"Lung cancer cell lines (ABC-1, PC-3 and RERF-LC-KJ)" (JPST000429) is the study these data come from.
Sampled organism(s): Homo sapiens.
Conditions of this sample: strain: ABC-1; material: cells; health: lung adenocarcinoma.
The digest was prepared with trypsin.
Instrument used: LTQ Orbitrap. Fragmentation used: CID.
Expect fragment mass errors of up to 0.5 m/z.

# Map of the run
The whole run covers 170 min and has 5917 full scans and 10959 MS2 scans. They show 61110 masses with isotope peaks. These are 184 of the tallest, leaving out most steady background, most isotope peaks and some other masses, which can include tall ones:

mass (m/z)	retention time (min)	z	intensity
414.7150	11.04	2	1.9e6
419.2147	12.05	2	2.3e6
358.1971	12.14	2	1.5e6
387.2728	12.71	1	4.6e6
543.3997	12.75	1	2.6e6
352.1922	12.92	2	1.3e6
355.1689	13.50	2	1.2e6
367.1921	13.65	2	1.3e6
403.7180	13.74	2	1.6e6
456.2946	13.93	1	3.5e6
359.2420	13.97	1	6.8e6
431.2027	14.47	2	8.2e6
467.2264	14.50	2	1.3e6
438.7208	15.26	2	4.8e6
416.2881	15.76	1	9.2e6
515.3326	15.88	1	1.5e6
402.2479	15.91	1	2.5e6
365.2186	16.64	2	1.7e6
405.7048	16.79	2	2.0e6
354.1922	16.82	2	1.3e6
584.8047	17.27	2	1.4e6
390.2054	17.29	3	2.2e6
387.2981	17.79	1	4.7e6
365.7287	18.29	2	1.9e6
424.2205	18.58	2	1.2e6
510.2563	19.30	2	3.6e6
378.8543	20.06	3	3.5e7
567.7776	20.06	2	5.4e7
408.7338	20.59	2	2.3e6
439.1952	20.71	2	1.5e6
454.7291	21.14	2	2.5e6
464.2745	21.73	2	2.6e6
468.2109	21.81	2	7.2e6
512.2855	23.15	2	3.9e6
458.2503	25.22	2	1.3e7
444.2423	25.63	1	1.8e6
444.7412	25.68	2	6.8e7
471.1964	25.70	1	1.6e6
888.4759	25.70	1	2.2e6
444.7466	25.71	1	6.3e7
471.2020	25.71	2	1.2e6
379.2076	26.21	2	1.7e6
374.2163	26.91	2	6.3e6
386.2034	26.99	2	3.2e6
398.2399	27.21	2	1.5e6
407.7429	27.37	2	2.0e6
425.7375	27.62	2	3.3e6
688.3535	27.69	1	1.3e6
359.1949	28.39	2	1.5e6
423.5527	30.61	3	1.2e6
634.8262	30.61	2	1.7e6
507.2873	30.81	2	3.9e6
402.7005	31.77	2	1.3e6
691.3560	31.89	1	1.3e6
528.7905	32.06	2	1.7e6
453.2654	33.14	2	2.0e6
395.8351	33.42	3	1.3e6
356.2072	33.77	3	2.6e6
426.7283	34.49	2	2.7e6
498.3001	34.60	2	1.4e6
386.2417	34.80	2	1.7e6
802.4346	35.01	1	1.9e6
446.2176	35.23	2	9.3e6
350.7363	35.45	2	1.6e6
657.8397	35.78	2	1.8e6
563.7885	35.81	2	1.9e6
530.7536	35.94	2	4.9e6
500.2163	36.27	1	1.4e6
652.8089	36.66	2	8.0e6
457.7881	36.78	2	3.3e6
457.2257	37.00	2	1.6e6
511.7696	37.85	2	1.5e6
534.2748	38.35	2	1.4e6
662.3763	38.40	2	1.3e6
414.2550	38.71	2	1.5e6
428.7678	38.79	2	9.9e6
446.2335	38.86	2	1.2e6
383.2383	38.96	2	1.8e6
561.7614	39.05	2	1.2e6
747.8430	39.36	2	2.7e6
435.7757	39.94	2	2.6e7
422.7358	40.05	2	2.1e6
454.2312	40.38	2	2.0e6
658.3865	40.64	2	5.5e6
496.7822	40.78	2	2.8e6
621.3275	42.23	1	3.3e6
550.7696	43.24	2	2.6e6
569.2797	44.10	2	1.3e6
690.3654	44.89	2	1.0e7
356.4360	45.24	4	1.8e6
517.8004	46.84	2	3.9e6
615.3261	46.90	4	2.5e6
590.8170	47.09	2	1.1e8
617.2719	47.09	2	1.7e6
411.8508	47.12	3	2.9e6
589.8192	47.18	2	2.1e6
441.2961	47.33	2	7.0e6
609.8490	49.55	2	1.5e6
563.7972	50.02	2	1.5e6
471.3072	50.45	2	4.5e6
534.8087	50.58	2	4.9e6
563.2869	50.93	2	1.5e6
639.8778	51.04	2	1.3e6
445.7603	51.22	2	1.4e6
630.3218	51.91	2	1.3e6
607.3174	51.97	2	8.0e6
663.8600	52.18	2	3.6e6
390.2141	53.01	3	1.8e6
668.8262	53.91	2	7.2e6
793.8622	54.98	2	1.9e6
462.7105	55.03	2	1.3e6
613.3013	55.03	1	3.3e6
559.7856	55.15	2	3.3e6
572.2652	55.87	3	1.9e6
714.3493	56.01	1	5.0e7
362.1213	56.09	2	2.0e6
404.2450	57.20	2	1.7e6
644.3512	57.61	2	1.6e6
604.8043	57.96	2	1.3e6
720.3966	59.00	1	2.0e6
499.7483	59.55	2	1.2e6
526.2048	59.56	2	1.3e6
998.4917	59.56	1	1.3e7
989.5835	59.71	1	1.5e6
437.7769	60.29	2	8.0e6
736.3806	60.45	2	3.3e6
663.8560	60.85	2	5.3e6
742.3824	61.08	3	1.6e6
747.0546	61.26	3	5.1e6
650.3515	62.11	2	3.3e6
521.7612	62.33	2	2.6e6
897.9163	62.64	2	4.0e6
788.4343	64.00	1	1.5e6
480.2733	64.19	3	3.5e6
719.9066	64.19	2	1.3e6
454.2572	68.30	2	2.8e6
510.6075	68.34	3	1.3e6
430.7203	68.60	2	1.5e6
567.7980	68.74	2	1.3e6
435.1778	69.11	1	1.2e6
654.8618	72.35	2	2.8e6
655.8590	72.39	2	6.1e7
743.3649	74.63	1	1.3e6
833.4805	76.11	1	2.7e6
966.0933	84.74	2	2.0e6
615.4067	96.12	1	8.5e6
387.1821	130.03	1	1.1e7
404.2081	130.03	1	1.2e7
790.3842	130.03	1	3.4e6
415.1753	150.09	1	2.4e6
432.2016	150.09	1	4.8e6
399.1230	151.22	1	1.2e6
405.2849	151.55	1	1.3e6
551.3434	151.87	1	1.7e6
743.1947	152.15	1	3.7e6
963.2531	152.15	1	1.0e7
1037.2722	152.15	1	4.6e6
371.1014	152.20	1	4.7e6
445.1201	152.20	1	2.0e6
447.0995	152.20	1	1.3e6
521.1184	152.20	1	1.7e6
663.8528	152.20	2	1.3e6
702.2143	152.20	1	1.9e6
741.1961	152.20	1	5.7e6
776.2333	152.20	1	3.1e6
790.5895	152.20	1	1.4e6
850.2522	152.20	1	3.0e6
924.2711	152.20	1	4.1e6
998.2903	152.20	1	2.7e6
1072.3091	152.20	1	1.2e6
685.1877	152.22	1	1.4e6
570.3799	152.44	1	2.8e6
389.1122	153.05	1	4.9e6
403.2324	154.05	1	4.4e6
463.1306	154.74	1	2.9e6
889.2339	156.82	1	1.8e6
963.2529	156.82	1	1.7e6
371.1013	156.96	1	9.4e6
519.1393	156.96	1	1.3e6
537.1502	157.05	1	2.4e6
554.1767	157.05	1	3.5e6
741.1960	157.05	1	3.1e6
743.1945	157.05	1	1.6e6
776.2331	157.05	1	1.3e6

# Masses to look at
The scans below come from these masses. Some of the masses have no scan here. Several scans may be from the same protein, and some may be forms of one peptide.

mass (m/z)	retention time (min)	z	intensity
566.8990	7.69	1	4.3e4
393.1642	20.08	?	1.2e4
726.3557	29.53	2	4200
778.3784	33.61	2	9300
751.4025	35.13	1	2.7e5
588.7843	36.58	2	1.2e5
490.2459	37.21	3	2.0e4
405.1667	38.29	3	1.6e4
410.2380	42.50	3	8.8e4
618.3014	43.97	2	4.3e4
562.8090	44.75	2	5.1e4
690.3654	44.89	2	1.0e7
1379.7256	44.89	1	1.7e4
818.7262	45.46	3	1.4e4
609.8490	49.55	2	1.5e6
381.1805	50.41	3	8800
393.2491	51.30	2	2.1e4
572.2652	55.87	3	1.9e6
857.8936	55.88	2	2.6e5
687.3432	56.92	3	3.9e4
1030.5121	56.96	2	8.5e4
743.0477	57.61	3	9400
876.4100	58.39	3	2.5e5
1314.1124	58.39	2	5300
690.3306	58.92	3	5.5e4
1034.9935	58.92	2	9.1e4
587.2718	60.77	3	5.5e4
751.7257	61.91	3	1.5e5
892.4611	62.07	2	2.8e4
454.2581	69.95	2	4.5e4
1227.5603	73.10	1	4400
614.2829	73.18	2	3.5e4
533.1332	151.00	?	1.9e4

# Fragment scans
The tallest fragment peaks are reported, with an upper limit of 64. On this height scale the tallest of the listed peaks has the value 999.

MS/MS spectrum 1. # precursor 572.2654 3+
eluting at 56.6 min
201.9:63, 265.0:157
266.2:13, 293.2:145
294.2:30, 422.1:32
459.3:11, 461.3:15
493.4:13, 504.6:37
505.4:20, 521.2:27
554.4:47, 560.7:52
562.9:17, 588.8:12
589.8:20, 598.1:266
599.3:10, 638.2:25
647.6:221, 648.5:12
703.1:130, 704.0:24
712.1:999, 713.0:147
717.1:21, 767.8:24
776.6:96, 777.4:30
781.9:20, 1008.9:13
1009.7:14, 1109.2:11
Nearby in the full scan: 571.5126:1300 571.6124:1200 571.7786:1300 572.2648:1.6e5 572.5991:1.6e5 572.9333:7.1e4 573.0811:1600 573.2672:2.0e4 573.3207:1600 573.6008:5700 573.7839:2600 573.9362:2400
Assignment: YEEVSVSGFEEFHR
Confidence: 99%
Alternative assignments: none found
From: Thioredoxin domain-containing protein 17 (TXNDC17, Q9BRA2)
Fragment annotation: y12++ = 712.1; y10++ = 598.1; y11++ = 647.6; a2 = 265.0; b2 = 293.2; y12-H2O++ or y12-NH3++ = 703.1; y13++ = 776.6; y9++ = 554.4; y8++ = 504.6; b3 = 422.1; b4 = 521.2; y11-H2O++ = 638.2; y5 = 717.1

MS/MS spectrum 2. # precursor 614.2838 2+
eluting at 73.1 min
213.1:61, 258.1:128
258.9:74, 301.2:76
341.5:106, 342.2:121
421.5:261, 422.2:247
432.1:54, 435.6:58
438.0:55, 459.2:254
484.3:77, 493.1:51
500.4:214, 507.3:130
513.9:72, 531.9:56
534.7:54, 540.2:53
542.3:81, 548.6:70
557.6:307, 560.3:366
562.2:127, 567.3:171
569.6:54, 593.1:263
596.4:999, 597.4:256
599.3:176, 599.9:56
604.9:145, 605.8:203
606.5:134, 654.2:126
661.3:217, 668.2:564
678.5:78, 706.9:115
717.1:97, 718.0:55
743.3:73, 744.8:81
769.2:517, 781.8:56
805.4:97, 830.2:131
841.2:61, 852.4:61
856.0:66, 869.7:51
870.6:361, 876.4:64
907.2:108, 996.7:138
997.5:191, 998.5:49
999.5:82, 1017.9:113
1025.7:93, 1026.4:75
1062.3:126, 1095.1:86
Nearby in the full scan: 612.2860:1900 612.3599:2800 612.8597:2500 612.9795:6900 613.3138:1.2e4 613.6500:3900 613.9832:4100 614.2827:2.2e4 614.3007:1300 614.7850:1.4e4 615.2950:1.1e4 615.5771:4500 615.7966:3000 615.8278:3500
Assignment: SEEITTGSAWF
Confidence: 99%
Alternative assignments: none found
From: Astrocytic phosphoprotein PEA-15 (PEA15, Q15121)
Fragment annotation: y6 = 668.2; y7 = 769.2; b5 = 560.3; b4 = 459.2; b6 = 661.3; y5 = 567.3; b10 = 1062.3; b8 = 805.4; b5-H2O = 542.3; b9 = 876.4; y4-NH3 = 493.1

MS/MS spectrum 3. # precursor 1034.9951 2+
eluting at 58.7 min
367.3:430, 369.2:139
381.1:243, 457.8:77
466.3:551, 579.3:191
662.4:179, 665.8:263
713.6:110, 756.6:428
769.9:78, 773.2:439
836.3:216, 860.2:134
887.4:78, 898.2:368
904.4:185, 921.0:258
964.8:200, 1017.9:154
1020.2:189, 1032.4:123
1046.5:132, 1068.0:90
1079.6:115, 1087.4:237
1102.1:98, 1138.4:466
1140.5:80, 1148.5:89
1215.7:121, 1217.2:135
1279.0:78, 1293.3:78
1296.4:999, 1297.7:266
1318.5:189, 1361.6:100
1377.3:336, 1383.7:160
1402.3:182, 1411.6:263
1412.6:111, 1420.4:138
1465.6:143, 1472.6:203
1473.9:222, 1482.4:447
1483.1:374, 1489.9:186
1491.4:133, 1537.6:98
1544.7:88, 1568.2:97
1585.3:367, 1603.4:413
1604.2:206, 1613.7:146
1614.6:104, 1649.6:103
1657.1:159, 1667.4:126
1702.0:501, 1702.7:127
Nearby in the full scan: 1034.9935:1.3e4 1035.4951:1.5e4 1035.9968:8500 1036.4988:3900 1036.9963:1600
Assignment: IDNLMADGTC[+71.0371]QDAAIVGYK
Confidence: 90%
Alternative assignments: none found
From: Profilin-1 (PFN1, P07737)
Fragment annotation: y12 = 1296.4; y4 = 466.3; y10 = 1138.4; y14 = 1482.4; b7 = 773.2; y3 = 367.3; b15 = 1603.4; y13 = 1411.6; y17++ = 921.0; b10-H2O = 1087.4; y8 = 836.3; b15 isotope = 1604.2; b14-H2O = 1472.6; y5 = 579.3; y15 = 1613.7; y14-NH3 = 1465.6; b16 = 1702.7; y13 isotope = 1412.6; y15 isotope = 1614.6

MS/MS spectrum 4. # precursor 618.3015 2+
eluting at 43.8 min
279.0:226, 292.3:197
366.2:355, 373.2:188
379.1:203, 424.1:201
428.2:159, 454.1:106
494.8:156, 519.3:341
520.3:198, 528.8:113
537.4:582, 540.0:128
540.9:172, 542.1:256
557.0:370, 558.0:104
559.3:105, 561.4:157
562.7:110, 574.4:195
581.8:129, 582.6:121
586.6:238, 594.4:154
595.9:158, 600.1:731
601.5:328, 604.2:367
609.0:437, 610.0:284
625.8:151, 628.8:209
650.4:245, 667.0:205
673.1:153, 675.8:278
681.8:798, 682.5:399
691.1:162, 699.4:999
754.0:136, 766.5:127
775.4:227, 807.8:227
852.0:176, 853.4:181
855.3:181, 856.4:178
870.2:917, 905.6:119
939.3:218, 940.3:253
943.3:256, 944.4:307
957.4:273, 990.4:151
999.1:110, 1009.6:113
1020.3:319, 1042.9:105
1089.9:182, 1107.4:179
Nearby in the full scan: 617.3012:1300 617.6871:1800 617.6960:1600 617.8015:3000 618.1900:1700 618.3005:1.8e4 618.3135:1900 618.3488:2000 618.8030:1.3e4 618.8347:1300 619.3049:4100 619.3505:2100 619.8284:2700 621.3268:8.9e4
Assignment: VVDNSALGNSPY
Confidence: 70%
Alternative assignments: other [30%]
From: Large ribosomal subunit protein uL14m (MRPL14, Q6P1L8), if the peptide is right
Fragment annotation: b7 = 699.4; b9 = 870.2; y5 = 537.4; prec-H2O++ = 609.0; y3 = 366.2; b10 = 957.4; y6 = 650.4; y2 = 279.0; b9-NH3 = 853.4; b4 = 428.2

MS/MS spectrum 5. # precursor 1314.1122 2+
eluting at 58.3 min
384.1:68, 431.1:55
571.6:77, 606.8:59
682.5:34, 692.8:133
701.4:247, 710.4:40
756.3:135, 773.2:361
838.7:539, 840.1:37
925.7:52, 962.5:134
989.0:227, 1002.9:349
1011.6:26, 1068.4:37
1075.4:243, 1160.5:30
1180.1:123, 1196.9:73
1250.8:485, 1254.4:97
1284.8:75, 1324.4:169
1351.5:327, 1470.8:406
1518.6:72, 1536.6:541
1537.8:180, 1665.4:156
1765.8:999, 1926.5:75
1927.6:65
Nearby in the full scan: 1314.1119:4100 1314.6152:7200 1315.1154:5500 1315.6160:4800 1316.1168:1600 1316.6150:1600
Assignment: [+42.0106]-MMC[+71.0371]GAPSATQPATAETQHIADQVR
Confidence: 90%
Alternative assignments: none found
From: Cystatin-B (CSTB, P04080)
Fragment annotation: y16 = 1765.8; y14 = 1536.6; y7 = 838.7; b7-H2O = 773.2; y6 = 701.4; y21++ = 1075.4; y18++ = 962.5; y10 = 1196.9; y14-H2O = 1518.6; y3-H2O = 384.1; a11 = 1160.5

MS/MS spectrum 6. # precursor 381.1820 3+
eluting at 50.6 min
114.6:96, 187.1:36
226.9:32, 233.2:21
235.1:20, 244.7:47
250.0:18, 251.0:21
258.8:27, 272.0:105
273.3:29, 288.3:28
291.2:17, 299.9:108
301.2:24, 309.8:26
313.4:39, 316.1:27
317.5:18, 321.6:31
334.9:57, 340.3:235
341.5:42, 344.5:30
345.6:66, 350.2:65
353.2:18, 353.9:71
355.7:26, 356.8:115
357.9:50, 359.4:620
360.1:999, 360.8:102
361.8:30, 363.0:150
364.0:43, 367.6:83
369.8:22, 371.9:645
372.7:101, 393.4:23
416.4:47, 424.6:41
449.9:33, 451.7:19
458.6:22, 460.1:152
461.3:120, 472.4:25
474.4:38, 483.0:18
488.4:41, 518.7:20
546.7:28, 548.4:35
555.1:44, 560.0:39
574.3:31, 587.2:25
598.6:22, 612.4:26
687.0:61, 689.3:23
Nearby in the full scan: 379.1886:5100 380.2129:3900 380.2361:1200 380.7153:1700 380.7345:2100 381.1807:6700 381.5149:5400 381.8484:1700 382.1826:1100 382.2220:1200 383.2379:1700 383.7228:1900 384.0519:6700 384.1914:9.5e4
Assignment: none found

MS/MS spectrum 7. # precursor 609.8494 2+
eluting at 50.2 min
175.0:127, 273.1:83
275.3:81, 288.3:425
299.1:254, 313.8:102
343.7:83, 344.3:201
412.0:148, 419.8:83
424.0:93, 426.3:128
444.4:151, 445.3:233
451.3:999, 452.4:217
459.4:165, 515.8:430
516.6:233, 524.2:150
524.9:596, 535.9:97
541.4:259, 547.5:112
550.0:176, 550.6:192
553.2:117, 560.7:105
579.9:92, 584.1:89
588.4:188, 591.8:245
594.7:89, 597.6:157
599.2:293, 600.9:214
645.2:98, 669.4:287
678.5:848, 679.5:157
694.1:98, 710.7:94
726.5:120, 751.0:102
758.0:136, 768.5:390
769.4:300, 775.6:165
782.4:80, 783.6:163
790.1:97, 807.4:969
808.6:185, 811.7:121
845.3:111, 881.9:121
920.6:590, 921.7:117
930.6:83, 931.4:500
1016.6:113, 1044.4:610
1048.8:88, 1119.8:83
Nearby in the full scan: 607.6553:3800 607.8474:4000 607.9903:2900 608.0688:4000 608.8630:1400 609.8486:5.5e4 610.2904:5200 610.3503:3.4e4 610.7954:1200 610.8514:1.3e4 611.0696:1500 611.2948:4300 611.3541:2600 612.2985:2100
Assignment: VAQLEQVYIR
Confidence: 99%
Alternative assignments: none found
From: Small nuclear ribonucleoprotein Sm D3 (SNRPD3, P62318)
Fragment annotation: y3 = 451.3; y6 = 807.4; y5 = 678.5; y8++ = 524.9; y7 = 920.6; b8 = 931.4; y2 = 288.3; b7 = 768.5; b6 = 669.4; b5 = 541.4; b3 = 299.1; y3 isotope = 452.4; prec-H2O++ = 600.9; y6 isotope = 808.6; y5 isotope = 679.5; y1 = 175.0; y7 isotope = 921.7; y9 = 1119.8

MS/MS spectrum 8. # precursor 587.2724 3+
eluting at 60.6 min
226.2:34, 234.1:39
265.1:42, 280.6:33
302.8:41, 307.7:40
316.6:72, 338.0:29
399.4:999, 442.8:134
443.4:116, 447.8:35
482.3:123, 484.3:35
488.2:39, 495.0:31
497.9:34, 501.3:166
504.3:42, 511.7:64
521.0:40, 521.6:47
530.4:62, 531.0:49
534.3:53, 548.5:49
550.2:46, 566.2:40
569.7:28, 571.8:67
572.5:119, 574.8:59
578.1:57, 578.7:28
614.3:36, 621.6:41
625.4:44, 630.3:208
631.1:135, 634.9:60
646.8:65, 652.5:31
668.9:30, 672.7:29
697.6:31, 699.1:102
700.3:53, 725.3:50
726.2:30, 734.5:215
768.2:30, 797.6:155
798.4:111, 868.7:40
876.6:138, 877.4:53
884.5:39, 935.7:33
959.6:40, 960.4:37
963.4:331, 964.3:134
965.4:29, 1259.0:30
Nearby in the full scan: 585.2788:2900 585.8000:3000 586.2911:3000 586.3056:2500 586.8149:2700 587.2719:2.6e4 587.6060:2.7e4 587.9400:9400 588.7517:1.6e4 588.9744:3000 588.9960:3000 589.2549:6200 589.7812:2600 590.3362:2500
Assignment: no confident match

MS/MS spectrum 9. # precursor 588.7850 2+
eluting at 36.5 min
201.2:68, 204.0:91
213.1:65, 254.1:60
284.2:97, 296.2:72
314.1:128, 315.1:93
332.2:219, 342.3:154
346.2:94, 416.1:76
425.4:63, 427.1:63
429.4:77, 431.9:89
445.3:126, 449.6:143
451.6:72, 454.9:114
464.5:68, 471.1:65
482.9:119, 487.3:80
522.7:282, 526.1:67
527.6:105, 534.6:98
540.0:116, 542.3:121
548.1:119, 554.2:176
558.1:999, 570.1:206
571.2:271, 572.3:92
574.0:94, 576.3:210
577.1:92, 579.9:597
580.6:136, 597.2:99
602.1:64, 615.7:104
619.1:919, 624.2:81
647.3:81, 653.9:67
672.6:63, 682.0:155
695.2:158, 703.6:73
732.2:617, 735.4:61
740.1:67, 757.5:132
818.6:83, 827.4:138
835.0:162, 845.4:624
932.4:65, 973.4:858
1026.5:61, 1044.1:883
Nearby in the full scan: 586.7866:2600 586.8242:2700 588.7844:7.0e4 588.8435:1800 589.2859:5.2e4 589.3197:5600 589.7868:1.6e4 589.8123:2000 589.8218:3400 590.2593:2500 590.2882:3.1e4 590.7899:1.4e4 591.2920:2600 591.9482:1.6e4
Assignment: LVESEC[+71.0371]LQAN
Confidence: 90%
Alternative assignments: none found
From: Thioredoxin domain-containing protein 17 (TXNDC17, Q9BRA2)
Fragment annotation: b5 = 558.1; y5 = 619.1; b8 = 973.4; b7 = 845.4; b6 = 732.2; prec-H2O++ = 579.9; y3 = 332.2; y7 = 835.0; b3 = 342.3; b7-H2O = 827.4; a3 or y3-H2O = 314.1; y4 = 445.3; y2 = 204.0; b4 = 429.4; b2 = 213.1; y5-NH3 = 602.1; y4-H2O = 427.1; b9-H2O = 1026.5

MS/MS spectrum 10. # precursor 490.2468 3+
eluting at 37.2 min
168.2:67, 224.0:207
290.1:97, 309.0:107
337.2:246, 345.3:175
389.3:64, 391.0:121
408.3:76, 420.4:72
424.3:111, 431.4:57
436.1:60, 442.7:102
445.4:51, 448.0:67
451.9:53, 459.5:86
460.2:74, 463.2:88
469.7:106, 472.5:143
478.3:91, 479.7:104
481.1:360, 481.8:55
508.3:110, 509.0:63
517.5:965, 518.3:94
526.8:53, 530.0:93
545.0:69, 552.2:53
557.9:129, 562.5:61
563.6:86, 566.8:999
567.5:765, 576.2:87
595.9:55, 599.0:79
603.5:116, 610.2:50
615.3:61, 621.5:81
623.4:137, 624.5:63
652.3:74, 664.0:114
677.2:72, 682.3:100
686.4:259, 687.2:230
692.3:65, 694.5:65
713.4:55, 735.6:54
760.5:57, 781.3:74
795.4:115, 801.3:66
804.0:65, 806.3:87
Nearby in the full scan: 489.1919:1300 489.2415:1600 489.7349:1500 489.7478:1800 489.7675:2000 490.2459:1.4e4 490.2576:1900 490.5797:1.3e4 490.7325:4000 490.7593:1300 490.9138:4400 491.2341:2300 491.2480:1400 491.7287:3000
Assignment: AQPPNAESRC[+71.0371]APR as its M+1 isotope
Confidence: 25%
Alternative assignments: PTSSSVDTM[+15.9949]SLLSK [5%]; other [70%]
More than one peptide fits the precursor and some of the fragments.
From: Rho GTPase-activating protein 28 (ARHGAP28, Q9P2N2), if the peptide is right
Fragment annotation under the best match: y4 = 517.5; y8++ = 481.1; y5++ = 337.2; b8 = 795.4; b5 = 508.3; b6++ = 290.1; y4 isotope = 518.3; b10++ = 563.6; b11++ = 599.0; y6 = 760.5; y7++ = 445.4

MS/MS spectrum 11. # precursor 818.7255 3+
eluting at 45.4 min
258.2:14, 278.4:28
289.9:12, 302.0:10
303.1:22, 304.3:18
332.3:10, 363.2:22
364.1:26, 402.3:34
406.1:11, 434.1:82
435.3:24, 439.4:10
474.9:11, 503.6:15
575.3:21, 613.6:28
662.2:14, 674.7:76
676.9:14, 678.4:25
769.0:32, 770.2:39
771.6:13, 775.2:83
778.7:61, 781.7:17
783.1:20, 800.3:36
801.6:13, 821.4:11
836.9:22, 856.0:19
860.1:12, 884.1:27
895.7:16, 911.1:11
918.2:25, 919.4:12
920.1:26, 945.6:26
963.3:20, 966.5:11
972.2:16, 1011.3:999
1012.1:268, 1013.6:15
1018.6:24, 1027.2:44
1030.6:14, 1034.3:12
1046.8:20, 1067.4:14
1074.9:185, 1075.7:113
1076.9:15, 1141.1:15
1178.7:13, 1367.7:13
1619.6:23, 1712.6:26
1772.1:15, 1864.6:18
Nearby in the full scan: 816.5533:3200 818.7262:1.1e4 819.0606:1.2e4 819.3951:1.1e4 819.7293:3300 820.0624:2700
Assignment: MC[+71.0371]GAPSATQPATAETQHIADQVR
Confidence: 90%
Alternative assignments: none found
From: Cystatin-B (CSTB, P04080)
Fragment annotation: y19++ = 1011.3; y21++ = 1074.9; y22+++ = 775.2; b4 = 434.1; y19+++ = 674.7; b20++ = 1027.2; y3 = 402.3; y14++ = 769.0; b9 = 918.2; b4 isotope = 435.3; b3 = 363.2

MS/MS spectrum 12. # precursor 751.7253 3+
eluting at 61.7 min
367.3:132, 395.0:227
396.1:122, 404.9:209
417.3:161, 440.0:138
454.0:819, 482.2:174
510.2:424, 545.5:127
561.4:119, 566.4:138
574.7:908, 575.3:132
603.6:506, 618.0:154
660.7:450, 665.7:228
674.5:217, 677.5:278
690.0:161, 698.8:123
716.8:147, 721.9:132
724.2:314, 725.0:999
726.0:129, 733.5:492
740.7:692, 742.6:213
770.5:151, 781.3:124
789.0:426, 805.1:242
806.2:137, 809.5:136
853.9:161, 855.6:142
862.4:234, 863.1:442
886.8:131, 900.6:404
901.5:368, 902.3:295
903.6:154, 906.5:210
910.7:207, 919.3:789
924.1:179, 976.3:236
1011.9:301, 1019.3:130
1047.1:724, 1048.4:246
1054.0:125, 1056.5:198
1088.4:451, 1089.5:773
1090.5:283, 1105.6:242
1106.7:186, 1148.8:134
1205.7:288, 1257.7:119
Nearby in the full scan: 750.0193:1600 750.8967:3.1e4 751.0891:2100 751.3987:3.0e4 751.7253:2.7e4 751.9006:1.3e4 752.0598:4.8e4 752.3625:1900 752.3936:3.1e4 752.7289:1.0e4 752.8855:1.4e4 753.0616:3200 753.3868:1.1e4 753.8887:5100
Assignment: not identified

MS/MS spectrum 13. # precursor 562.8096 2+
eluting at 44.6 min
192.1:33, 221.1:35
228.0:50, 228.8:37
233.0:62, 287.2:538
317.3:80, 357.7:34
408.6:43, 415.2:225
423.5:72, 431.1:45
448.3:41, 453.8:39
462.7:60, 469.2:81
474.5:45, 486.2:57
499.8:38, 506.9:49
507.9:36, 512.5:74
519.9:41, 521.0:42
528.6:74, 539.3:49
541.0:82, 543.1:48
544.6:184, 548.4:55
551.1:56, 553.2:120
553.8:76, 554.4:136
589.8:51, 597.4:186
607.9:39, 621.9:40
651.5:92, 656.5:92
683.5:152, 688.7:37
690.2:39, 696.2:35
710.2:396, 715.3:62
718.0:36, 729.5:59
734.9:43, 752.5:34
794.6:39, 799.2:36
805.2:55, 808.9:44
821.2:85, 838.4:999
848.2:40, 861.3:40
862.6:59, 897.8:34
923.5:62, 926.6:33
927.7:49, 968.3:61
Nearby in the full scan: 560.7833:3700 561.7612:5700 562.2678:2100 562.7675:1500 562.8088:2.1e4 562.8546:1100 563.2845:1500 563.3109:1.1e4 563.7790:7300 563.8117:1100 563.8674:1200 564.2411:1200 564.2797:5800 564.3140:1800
Assignment: LQNLQLQPGN
Confidence: 60%
Alternative assignments: other [40%]
From: Sterol carrier protein 2 (SCP2, P22307), if the peptide is right
Fragment annotation: b7 = 838.4; y3 = 287.2; b6 = 710.2; y4 = 415.2; b5 = 597.4; y6 = 656.5; b4 = 469.2; y7-NH3 = 752.5

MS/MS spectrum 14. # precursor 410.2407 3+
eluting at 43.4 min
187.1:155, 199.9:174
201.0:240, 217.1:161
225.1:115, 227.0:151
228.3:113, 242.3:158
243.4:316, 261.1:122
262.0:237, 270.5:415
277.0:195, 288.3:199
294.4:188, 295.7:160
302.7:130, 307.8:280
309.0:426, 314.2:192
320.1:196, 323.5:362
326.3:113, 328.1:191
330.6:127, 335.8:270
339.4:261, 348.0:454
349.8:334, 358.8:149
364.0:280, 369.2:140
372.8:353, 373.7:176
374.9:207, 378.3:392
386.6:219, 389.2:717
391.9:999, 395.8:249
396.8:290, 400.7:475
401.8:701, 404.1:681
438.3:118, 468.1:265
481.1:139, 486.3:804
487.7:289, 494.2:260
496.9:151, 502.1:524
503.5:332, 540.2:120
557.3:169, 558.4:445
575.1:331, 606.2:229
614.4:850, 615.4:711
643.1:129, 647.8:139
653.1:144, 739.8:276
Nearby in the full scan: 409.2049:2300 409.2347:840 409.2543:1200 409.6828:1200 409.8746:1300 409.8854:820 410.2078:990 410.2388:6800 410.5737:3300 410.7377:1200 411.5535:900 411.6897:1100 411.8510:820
Assignment: KLMLQEPLEK
Confidence: 75%
Alternative assignments: other [25%]
From: Cytochrome c oxidase assembly protein COX19 (COX19, Q49B96), if the peptide is right
Fragment annotation: b5 = 614.4; y4 or b4 = 486.3; y3 = 389.2; b5++ = 307.8; b3++ = 187.1

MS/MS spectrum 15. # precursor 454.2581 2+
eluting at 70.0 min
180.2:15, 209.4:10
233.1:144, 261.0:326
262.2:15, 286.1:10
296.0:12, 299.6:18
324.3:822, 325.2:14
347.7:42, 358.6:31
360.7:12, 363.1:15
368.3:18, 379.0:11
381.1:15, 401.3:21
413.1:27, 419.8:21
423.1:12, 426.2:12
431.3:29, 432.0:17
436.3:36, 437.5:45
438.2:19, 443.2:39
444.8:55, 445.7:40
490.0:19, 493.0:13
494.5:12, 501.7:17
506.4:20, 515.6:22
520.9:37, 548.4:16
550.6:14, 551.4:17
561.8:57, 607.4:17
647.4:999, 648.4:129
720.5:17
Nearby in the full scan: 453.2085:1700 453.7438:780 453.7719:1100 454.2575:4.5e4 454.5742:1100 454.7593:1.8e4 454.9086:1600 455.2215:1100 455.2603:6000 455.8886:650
Assignment: FIVC[+71.0371]LNK
Confidence: 30%
Alternative assignments: FLPLFDR [15%]; other [55%]
More than one peptide fits the precursor and some of the fragments.
From: DNA-dependent protein kinase catalytic subunit (PRKDC, P78527), if the peptide is right
Fragment annotation under the best match: y5 = 647.4; y5++ = 324.3; y2 or b2 = 261.0; a2 = 233.1; y5 isotope = 648.4

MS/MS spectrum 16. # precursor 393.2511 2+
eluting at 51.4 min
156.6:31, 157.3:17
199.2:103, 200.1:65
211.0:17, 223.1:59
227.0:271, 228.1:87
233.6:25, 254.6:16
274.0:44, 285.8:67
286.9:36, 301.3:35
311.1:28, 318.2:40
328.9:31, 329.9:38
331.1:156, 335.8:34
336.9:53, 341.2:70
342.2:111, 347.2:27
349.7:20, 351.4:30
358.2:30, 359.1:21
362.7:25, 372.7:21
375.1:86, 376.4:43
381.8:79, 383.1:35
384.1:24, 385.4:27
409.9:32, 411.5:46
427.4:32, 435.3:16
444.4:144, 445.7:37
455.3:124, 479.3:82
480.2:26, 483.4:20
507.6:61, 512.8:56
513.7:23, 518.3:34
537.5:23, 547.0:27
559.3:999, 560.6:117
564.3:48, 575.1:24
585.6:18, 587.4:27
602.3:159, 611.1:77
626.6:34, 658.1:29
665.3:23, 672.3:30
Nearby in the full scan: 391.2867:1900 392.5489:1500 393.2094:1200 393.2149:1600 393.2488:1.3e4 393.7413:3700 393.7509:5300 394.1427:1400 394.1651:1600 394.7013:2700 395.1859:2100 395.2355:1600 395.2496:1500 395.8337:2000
Assignment: LLDLGVR
Confidence: 80%
Alternative assignments: LINNAIK [15%]
More than one peptide fits the precursor and some of the fragments.
From: Dual specificity protein phosphatase 23 (DUSP23, Q9BVJ7), if the peptide is right
Fragment annotation under the best match: y5 = 559.3; b2 = 227.0; y3 = 331.1; y4 = 444.4; b4 = 455.3; b3 = 342.2; a2 = 199.2; y2 = 274.0; y6 = 672.3

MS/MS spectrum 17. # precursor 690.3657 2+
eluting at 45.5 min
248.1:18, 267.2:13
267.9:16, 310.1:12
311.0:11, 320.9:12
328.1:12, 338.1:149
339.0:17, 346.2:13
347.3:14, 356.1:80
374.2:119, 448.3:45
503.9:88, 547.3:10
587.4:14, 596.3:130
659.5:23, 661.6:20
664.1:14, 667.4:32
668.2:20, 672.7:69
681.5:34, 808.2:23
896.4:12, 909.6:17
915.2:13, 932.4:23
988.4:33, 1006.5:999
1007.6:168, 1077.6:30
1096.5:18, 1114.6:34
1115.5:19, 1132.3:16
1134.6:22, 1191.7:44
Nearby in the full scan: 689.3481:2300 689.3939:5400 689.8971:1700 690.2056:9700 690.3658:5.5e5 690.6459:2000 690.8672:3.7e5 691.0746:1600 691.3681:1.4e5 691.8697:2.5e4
Assignment: STGGAPTFNVTVTK
Confidence: 99%
Alternative assignments: none found
From: Profilin-1 (PFN1, P07737)
Fragment annotation: y9 = 1006.5; y9 isotope = 1007.6; y12++ = 596.3; b5 = 374.2; y9++ = 503.9; b5-H2O = 356.1; y4 = 448.3; y12 = 1191.7; prec-H2O++ = 681.5; b12-H2O = 1114.6; y9-H2O = 988.4; y10 = 1077.6; b10 = 932.4; y11 = 1134.6; y2 = 248.1; y3 = 347.3; y5 = 547.3

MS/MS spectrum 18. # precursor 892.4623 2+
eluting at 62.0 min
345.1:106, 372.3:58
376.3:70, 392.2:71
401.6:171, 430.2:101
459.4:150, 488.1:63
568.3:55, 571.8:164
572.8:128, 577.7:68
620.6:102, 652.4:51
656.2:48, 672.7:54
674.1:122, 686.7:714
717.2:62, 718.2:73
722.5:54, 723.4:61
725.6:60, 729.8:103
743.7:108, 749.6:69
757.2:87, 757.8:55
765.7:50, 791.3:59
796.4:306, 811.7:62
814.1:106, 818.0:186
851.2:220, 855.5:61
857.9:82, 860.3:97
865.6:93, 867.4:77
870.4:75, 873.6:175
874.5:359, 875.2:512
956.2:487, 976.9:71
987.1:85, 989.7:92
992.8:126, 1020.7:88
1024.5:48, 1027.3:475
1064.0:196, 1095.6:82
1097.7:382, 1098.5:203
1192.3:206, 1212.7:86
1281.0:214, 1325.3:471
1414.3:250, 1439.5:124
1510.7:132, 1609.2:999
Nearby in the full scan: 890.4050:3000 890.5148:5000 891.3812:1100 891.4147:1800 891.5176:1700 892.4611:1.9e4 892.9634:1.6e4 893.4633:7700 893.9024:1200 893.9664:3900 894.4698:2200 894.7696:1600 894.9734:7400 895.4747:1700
Assignment: C[+71.0371]NAVINEDPNNKLIR
Confidence: 80%
Alternative assignments: other [20%]
From: Kinesin-like protein KIF1A (KIF1A, Q12756), if the peptide is right
Fragment annotation: b6 = 686.7; b9 = 1027.3; y14-H2O++ or b14-H2O++ = 796.4; y3 = 401.6; b4 = 459.4; y10 = 1212.7

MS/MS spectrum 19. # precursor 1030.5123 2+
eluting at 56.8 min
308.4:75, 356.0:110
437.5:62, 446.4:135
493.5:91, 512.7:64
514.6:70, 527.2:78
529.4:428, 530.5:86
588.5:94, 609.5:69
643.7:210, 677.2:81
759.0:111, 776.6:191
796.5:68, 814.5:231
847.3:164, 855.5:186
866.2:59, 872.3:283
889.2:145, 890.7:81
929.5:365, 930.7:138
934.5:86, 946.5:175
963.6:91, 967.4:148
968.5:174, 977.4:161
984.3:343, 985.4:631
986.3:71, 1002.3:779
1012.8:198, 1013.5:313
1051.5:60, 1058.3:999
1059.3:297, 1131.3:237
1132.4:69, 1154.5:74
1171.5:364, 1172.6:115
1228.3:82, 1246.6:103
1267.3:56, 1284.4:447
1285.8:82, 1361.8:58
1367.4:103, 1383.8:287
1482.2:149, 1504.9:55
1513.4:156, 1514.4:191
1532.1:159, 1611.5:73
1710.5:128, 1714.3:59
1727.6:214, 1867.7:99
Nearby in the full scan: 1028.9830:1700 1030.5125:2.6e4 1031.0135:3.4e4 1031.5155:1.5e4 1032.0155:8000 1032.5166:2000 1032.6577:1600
Assignment: FDSNNVVLIEDNGNPVGTR
Confidence: 99%
Alternative assignments: none found
From: Large ribosomal subunit protein uL14m (MRPL14, Q6P1L8)
Fragment annotation: y10 = 1058.3; b9 = 1002.3; y12 = 1284.4; y5 = 529.4; y9 = 929.5; y11 = 1171.5; y10 isotope = 1059.3; y13 = 1383.8; b8-NH3 = 872.3; y8 = 814.5; b7 = 776.6; b4-H2O = 446.4; y11 isotope = 1172.6; b11 = 1246.6; y5 isotope = 530.5; b6 = 677.2; y17-H2O++ = 890.7; y11-NH3 = 1154.5; y8-H2O = 796.5

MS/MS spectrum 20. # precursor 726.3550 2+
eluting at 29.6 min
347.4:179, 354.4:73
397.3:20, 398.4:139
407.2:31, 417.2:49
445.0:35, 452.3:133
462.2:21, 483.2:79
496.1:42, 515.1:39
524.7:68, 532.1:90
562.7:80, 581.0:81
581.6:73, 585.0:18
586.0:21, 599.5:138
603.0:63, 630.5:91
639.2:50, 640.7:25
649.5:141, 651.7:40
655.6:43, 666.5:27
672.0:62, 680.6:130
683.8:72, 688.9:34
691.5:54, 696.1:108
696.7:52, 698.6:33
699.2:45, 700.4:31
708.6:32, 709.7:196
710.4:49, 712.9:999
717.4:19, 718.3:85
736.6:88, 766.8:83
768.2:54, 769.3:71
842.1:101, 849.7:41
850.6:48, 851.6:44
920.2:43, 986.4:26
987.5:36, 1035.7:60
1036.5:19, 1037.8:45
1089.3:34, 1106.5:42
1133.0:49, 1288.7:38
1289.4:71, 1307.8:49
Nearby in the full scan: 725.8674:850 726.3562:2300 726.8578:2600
Assignment: SSNQDALSSNTSLK
Confidence: 99%
Alternative assignments: none found
From: ER membrane protein complex subunit 5 (MMGT1, Q8N4V1)
Fragment annotation: y3 = 347.4; y6 = 649.5; y12-H2O++ = 630.5; b5 = 532.1; y7 = 736.6; prec-NH3++ = 718.3; y10 = 1035.7; b4 = 417.2; y8 = 849.7; b13-NH3 = 1288.7; b10-NH3 = 987.5; b7-H2O = 698.6; b10-H2O = 986.4; y10 isotope = 1036.5

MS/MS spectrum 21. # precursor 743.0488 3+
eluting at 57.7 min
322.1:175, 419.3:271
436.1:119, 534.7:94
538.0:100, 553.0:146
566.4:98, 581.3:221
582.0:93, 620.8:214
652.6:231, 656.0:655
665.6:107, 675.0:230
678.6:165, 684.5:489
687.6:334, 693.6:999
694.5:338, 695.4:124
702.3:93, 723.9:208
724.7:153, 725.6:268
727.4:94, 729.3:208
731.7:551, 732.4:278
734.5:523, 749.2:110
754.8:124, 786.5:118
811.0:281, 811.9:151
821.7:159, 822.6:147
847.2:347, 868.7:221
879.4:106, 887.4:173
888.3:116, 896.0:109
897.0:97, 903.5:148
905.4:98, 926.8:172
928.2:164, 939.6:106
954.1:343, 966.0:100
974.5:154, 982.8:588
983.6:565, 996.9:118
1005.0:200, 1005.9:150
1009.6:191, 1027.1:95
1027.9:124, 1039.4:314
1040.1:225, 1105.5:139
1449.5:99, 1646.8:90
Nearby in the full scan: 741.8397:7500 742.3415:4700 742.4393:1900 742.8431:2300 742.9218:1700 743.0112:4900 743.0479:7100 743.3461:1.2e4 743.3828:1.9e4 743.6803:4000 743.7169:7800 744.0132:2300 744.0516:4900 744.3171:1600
Assignment: unidentified

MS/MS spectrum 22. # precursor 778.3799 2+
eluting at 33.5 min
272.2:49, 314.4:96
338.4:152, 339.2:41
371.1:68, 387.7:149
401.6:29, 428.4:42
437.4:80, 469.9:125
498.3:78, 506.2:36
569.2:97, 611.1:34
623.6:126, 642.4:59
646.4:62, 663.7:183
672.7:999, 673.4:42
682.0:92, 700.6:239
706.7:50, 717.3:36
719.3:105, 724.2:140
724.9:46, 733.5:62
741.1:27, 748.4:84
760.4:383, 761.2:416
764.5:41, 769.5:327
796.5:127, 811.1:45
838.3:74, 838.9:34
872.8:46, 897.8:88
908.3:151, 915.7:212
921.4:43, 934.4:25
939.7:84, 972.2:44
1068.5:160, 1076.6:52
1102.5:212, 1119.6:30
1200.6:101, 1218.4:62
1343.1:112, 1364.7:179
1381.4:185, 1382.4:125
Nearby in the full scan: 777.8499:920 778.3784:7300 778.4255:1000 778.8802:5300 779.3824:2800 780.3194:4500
Assignment: IVTC[+71.0371]ETNTGEVYR
Confidence: 90%
Alternative assignments: none found
From: Small nuclear ribonucleoprotein Sm D3 (SNRPD3, P62318)
Fragment annotation: y11++ = 672.7; prec-H2O++ = 769.5; b10-NH3 = 1102.5; b12 = 1381.4; b12-NH3 = 1364.7; y9 = 1068.5; y2 = 338.4; y6 = 724.2; b12 isotope = 1382.4; b11-H2O = 1200.6; b3 = 314.4; y3 = 437.4; y7 = 838.3; y8-H2O = 921.4; b10 = 1119.6

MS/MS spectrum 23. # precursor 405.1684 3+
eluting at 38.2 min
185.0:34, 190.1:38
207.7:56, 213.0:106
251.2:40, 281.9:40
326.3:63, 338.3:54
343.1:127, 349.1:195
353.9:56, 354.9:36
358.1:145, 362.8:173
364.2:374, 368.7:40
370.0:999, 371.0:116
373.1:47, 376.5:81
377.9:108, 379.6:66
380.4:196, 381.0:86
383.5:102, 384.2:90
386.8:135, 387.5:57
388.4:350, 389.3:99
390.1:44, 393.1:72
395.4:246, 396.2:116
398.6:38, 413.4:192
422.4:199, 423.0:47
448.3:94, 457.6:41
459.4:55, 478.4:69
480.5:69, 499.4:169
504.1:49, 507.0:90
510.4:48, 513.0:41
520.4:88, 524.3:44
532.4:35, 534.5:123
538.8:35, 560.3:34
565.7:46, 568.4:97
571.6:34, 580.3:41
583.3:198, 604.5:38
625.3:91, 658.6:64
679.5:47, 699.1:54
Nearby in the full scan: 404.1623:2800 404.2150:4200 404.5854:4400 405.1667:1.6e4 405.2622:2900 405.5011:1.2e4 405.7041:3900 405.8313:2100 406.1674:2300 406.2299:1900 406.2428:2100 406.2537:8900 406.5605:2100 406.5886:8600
Assignment: QEEEEMDFR as its M+1 isotope
Confidence: 80%
Alternative assignments: other [20%]
From: RAC-alpha serine/threonine-protein kinase (AKT1, P31749), if the peptide is right
Fragment annotation: b6++ = 388.4; y5++ = 349.1; y4 = 568.4

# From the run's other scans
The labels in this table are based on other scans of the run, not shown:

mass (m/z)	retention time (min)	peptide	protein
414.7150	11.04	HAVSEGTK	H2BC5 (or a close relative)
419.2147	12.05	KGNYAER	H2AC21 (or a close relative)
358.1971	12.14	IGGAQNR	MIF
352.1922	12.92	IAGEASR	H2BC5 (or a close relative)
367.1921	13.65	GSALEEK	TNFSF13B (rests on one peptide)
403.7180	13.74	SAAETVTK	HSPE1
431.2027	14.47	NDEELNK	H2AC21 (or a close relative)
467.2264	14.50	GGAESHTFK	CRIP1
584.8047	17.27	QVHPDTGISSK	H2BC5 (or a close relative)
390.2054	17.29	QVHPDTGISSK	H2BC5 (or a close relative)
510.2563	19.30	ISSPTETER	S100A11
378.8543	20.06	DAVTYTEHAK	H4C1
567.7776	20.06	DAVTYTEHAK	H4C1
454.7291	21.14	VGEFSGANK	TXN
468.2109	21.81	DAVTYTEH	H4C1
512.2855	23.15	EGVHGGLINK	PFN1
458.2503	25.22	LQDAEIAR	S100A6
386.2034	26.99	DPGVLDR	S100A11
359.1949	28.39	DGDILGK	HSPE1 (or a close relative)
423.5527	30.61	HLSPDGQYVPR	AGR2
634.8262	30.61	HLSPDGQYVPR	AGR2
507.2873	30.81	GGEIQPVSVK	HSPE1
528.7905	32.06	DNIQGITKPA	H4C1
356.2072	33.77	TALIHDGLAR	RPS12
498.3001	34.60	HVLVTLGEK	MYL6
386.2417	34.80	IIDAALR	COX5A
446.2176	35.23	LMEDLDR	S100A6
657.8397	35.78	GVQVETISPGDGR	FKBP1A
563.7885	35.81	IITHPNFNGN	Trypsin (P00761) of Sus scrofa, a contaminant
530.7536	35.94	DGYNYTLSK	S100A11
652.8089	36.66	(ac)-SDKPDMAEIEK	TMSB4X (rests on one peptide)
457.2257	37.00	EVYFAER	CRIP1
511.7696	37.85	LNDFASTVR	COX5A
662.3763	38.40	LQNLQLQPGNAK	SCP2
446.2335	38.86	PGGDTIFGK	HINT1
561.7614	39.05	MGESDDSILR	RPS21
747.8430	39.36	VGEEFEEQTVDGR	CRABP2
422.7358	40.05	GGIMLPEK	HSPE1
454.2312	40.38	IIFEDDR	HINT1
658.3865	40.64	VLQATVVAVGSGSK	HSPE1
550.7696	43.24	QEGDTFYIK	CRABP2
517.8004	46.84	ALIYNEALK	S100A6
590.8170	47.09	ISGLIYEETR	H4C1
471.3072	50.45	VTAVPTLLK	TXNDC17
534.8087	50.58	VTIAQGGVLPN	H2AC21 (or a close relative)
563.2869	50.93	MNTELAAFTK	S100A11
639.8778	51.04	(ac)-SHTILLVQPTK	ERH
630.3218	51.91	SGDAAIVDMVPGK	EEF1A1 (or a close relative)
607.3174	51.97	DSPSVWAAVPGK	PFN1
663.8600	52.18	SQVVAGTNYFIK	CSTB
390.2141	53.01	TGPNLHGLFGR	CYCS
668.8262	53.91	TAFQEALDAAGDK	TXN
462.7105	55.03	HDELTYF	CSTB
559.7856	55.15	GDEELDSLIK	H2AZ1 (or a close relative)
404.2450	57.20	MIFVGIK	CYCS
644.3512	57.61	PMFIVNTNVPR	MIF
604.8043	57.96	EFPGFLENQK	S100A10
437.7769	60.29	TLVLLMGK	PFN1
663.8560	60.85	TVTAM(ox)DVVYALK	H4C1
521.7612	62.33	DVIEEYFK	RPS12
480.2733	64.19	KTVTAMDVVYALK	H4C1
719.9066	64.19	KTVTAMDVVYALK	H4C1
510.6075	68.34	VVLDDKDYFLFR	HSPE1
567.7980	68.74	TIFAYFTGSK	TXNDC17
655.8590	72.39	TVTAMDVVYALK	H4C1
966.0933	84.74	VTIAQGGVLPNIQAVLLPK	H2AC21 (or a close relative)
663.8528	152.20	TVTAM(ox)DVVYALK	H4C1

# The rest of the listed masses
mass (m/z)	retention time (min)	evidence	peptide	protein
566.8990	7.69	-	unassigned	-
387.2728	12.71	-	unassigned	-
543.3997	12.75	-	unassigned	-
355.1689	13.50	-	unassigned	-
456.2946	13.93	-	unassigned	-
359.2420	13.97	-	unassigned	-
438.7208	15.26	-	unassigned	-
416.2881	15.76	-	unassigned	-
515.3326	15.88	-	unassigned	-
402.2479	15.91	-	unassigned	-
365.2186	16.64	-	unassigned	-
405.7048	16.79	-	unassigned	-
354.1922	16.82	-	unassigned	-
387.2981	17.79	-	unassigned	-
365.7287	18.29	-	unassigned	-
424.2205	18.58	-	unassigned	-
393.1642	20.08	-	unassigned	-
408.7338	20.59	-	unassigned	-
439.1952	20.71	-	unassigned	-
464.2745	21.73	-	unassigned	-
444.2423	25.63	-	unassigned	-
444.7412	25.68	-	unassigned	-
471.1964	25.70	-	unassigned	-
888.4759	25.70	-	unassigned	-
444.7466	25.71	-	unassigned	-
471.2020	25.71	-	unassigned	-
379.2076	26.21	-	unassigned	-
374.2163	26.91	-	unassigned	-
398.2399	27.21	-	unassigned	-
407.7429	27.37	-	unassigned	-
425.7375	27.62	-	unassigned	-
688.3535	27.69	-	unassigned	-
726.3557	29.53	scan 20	SSNQDALSSNTSLK	MMGT1
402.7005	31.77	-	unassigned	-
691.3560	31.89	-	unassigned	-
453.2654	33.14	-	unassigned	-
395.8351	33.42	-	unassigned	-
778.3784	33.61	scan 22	IVTC[+71.0371]ETNTGEVYR	SNRPD3
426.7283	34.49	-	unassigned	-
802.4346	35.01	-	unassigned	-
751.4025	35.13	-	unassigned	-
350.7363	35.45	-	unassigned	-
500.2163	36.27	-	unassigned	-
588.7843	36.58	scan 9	LVESEC[+71.0371]LQAN	TXNDC17
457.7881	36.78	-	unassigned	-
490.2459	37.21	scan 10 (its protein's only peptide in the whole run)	AQPPNAESRC[+71.0371]APR as its M+1 isotope (only a guess)	ARHGAP28, if the peptide is right (rests on one peptide)
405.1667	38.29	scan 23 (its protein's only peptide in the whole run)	QEEEEMDFR as its M+1 isotope (uncertain)	AKT1, if the peptide is right (rests on one peptide)
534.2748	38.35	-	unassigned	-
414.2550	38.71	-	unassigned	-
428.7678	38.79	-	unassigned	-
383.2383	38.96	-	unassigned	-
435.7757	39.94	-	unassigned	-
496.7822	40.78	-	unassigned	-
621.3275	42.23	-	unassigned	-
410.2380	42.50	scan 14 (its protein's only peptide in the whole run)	KLMLQEPLEK (uncertain)	COX19, if the peptide is right (rests on one peptide)
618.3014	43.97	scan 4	VVDNSALGNSPY (uncertain)	MRPL14, if the peptide is right
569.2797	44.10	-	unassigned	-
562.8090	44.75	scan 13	LQNLQLQPGN (uncertain)	SCP2, if the peptide is right
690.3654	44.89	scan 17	STGGAPTFNVTVTK	PFN1
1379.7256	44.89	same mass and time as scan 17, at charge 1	STGGAPTFNVTVTK	PFN1
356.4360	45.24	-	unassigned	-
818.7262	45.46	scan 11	MC[+71.0371]GAPSATQPATAETQHIADQVR	CSTB
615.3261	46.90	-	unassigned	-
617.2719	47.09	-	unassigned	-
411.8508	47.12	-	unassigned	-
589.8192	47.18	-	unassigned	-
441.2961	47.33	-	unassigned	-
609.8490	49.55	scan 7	VAQLEQVYIR	SNRPD3
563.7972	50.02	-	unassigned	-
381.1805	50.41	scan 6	unassigned	-
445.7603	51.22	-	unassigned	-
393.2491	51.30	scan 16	LLDLGVR (uncertain)	DUSP23, if the peptide is right
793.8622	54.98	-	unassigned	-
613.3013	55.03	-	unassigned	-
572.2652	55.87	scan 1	YEEVSVSGFEEFHR	TXNDC17
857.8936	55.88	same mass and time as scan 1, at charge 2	YEEVSVSGFEEFHR	TXNDC17
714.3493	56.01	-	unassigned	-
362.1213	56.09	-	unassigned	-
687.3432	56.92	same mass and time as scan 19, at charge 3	FDSNNVVLIEDNGNPVGTR	MRPL14
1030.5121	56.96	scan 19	FDSNNVVLIEDNGNPVGTR	MRPL14
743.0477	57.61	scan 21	unassigned	-
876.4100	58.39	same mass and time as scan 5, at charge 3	[+42.0106]-MMC[+71.0371]GAPSATQPATAETQHIADQVR	CSTB
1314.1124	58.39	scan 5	[+42.0106]-MMC[+71.0371]GAPSATQPATAETQHIADQVR	CSTB
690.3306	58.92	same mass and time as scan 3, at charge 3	IDNLMADGTC[+71.0371]QDAAIVGYK	PFN1
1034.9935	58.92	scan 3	IDNLMADGTC[+71.0371]QDAAIVGYK	PFN1
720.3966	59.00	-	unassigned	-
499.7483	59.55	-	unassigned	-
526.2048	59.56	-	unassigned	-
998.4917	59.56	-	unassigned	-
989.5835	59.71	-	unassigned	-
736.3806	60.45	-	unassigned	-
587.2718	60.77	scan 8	unassigned	-
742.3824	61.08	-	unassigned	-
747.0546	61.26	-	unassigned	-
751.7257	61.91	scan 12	unassigned	-
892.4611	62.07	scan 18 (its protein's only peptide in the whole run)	C[+71.0371]NAVINEDPNNKLIR (uncertain)	KIF1A, if the peptide is right (rests on one peptide)
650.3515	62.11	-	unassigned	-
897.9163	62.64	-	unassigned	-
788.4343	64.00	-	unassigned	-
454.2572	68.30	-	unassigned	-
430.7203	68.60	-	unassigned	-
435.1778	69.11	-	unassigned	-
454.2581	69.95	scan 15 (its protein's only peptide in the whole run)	FIVC[+71.0371]LNK (only a guess)	PRKDC, if the peptide is right (rests on one peptide)
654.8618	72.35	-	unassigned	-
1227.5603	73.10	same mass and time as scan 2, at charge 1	SEEITTGSAWF	PEA15
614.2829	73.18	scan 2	SEEITTGSAWF	PEA15
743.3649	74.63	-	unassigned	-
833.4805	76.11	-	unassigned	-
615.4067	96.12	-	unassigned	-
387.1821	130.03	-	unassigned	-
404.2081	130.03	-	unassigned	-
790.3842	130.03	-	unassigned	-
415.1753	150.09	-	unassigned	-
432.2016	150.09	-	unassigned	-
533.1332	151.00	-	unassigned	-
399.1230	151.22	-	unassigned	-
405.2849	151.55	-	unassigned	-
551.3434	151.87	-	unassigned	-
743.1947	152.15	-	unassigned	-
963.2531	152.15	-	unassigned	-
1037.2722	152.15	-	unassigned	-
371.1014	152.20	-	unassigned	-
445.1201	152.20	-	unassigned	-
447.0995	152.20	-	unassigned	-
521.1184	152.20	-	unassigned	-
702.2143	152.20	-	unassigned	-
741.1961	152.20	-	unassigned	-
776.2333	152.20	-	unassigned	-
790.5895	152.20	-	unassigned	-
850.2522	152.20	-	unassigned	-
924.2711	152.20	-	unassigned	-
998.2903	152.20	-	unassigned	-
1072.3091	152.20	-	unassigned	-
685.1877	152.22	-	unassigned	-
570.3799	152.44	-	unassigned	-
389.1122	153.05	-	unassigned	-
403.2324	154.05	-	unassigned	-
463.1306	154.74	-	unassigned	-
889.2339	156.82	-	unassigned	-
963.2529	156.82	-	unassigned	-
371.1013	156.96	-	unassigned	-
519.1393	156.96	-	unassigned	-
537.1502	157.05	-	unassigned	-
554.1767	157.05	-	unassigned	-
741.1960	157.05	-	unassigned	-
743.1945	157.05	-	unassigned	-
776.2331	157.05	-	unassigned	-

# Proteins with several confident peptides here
- Scans 1 and 9: 2 peptides of Thioredoxin domain-containing protein 17 (TXNDC17, Q9BRA2). These scans cover residues 4-17 and 105-114 of its 123 residues.
- Scans 3 and 17: 2 peptides of Profilin-1 (PFN1, P07737). These scans cover residues 8-26 and 92-105 of its 140 residues.
- Scans 5 and 11: 2 peptides of Cystatin-B (CSTB, P04080). These scans cover residues 1-24 of its 98 residues.
- Scans 7 and 22: 2 peptides of Small nuclear ribonucleoprotein Sm D3 (SNRPD3, P62318). These scans cover residues 17-29 and 55-64 of its 126 residues.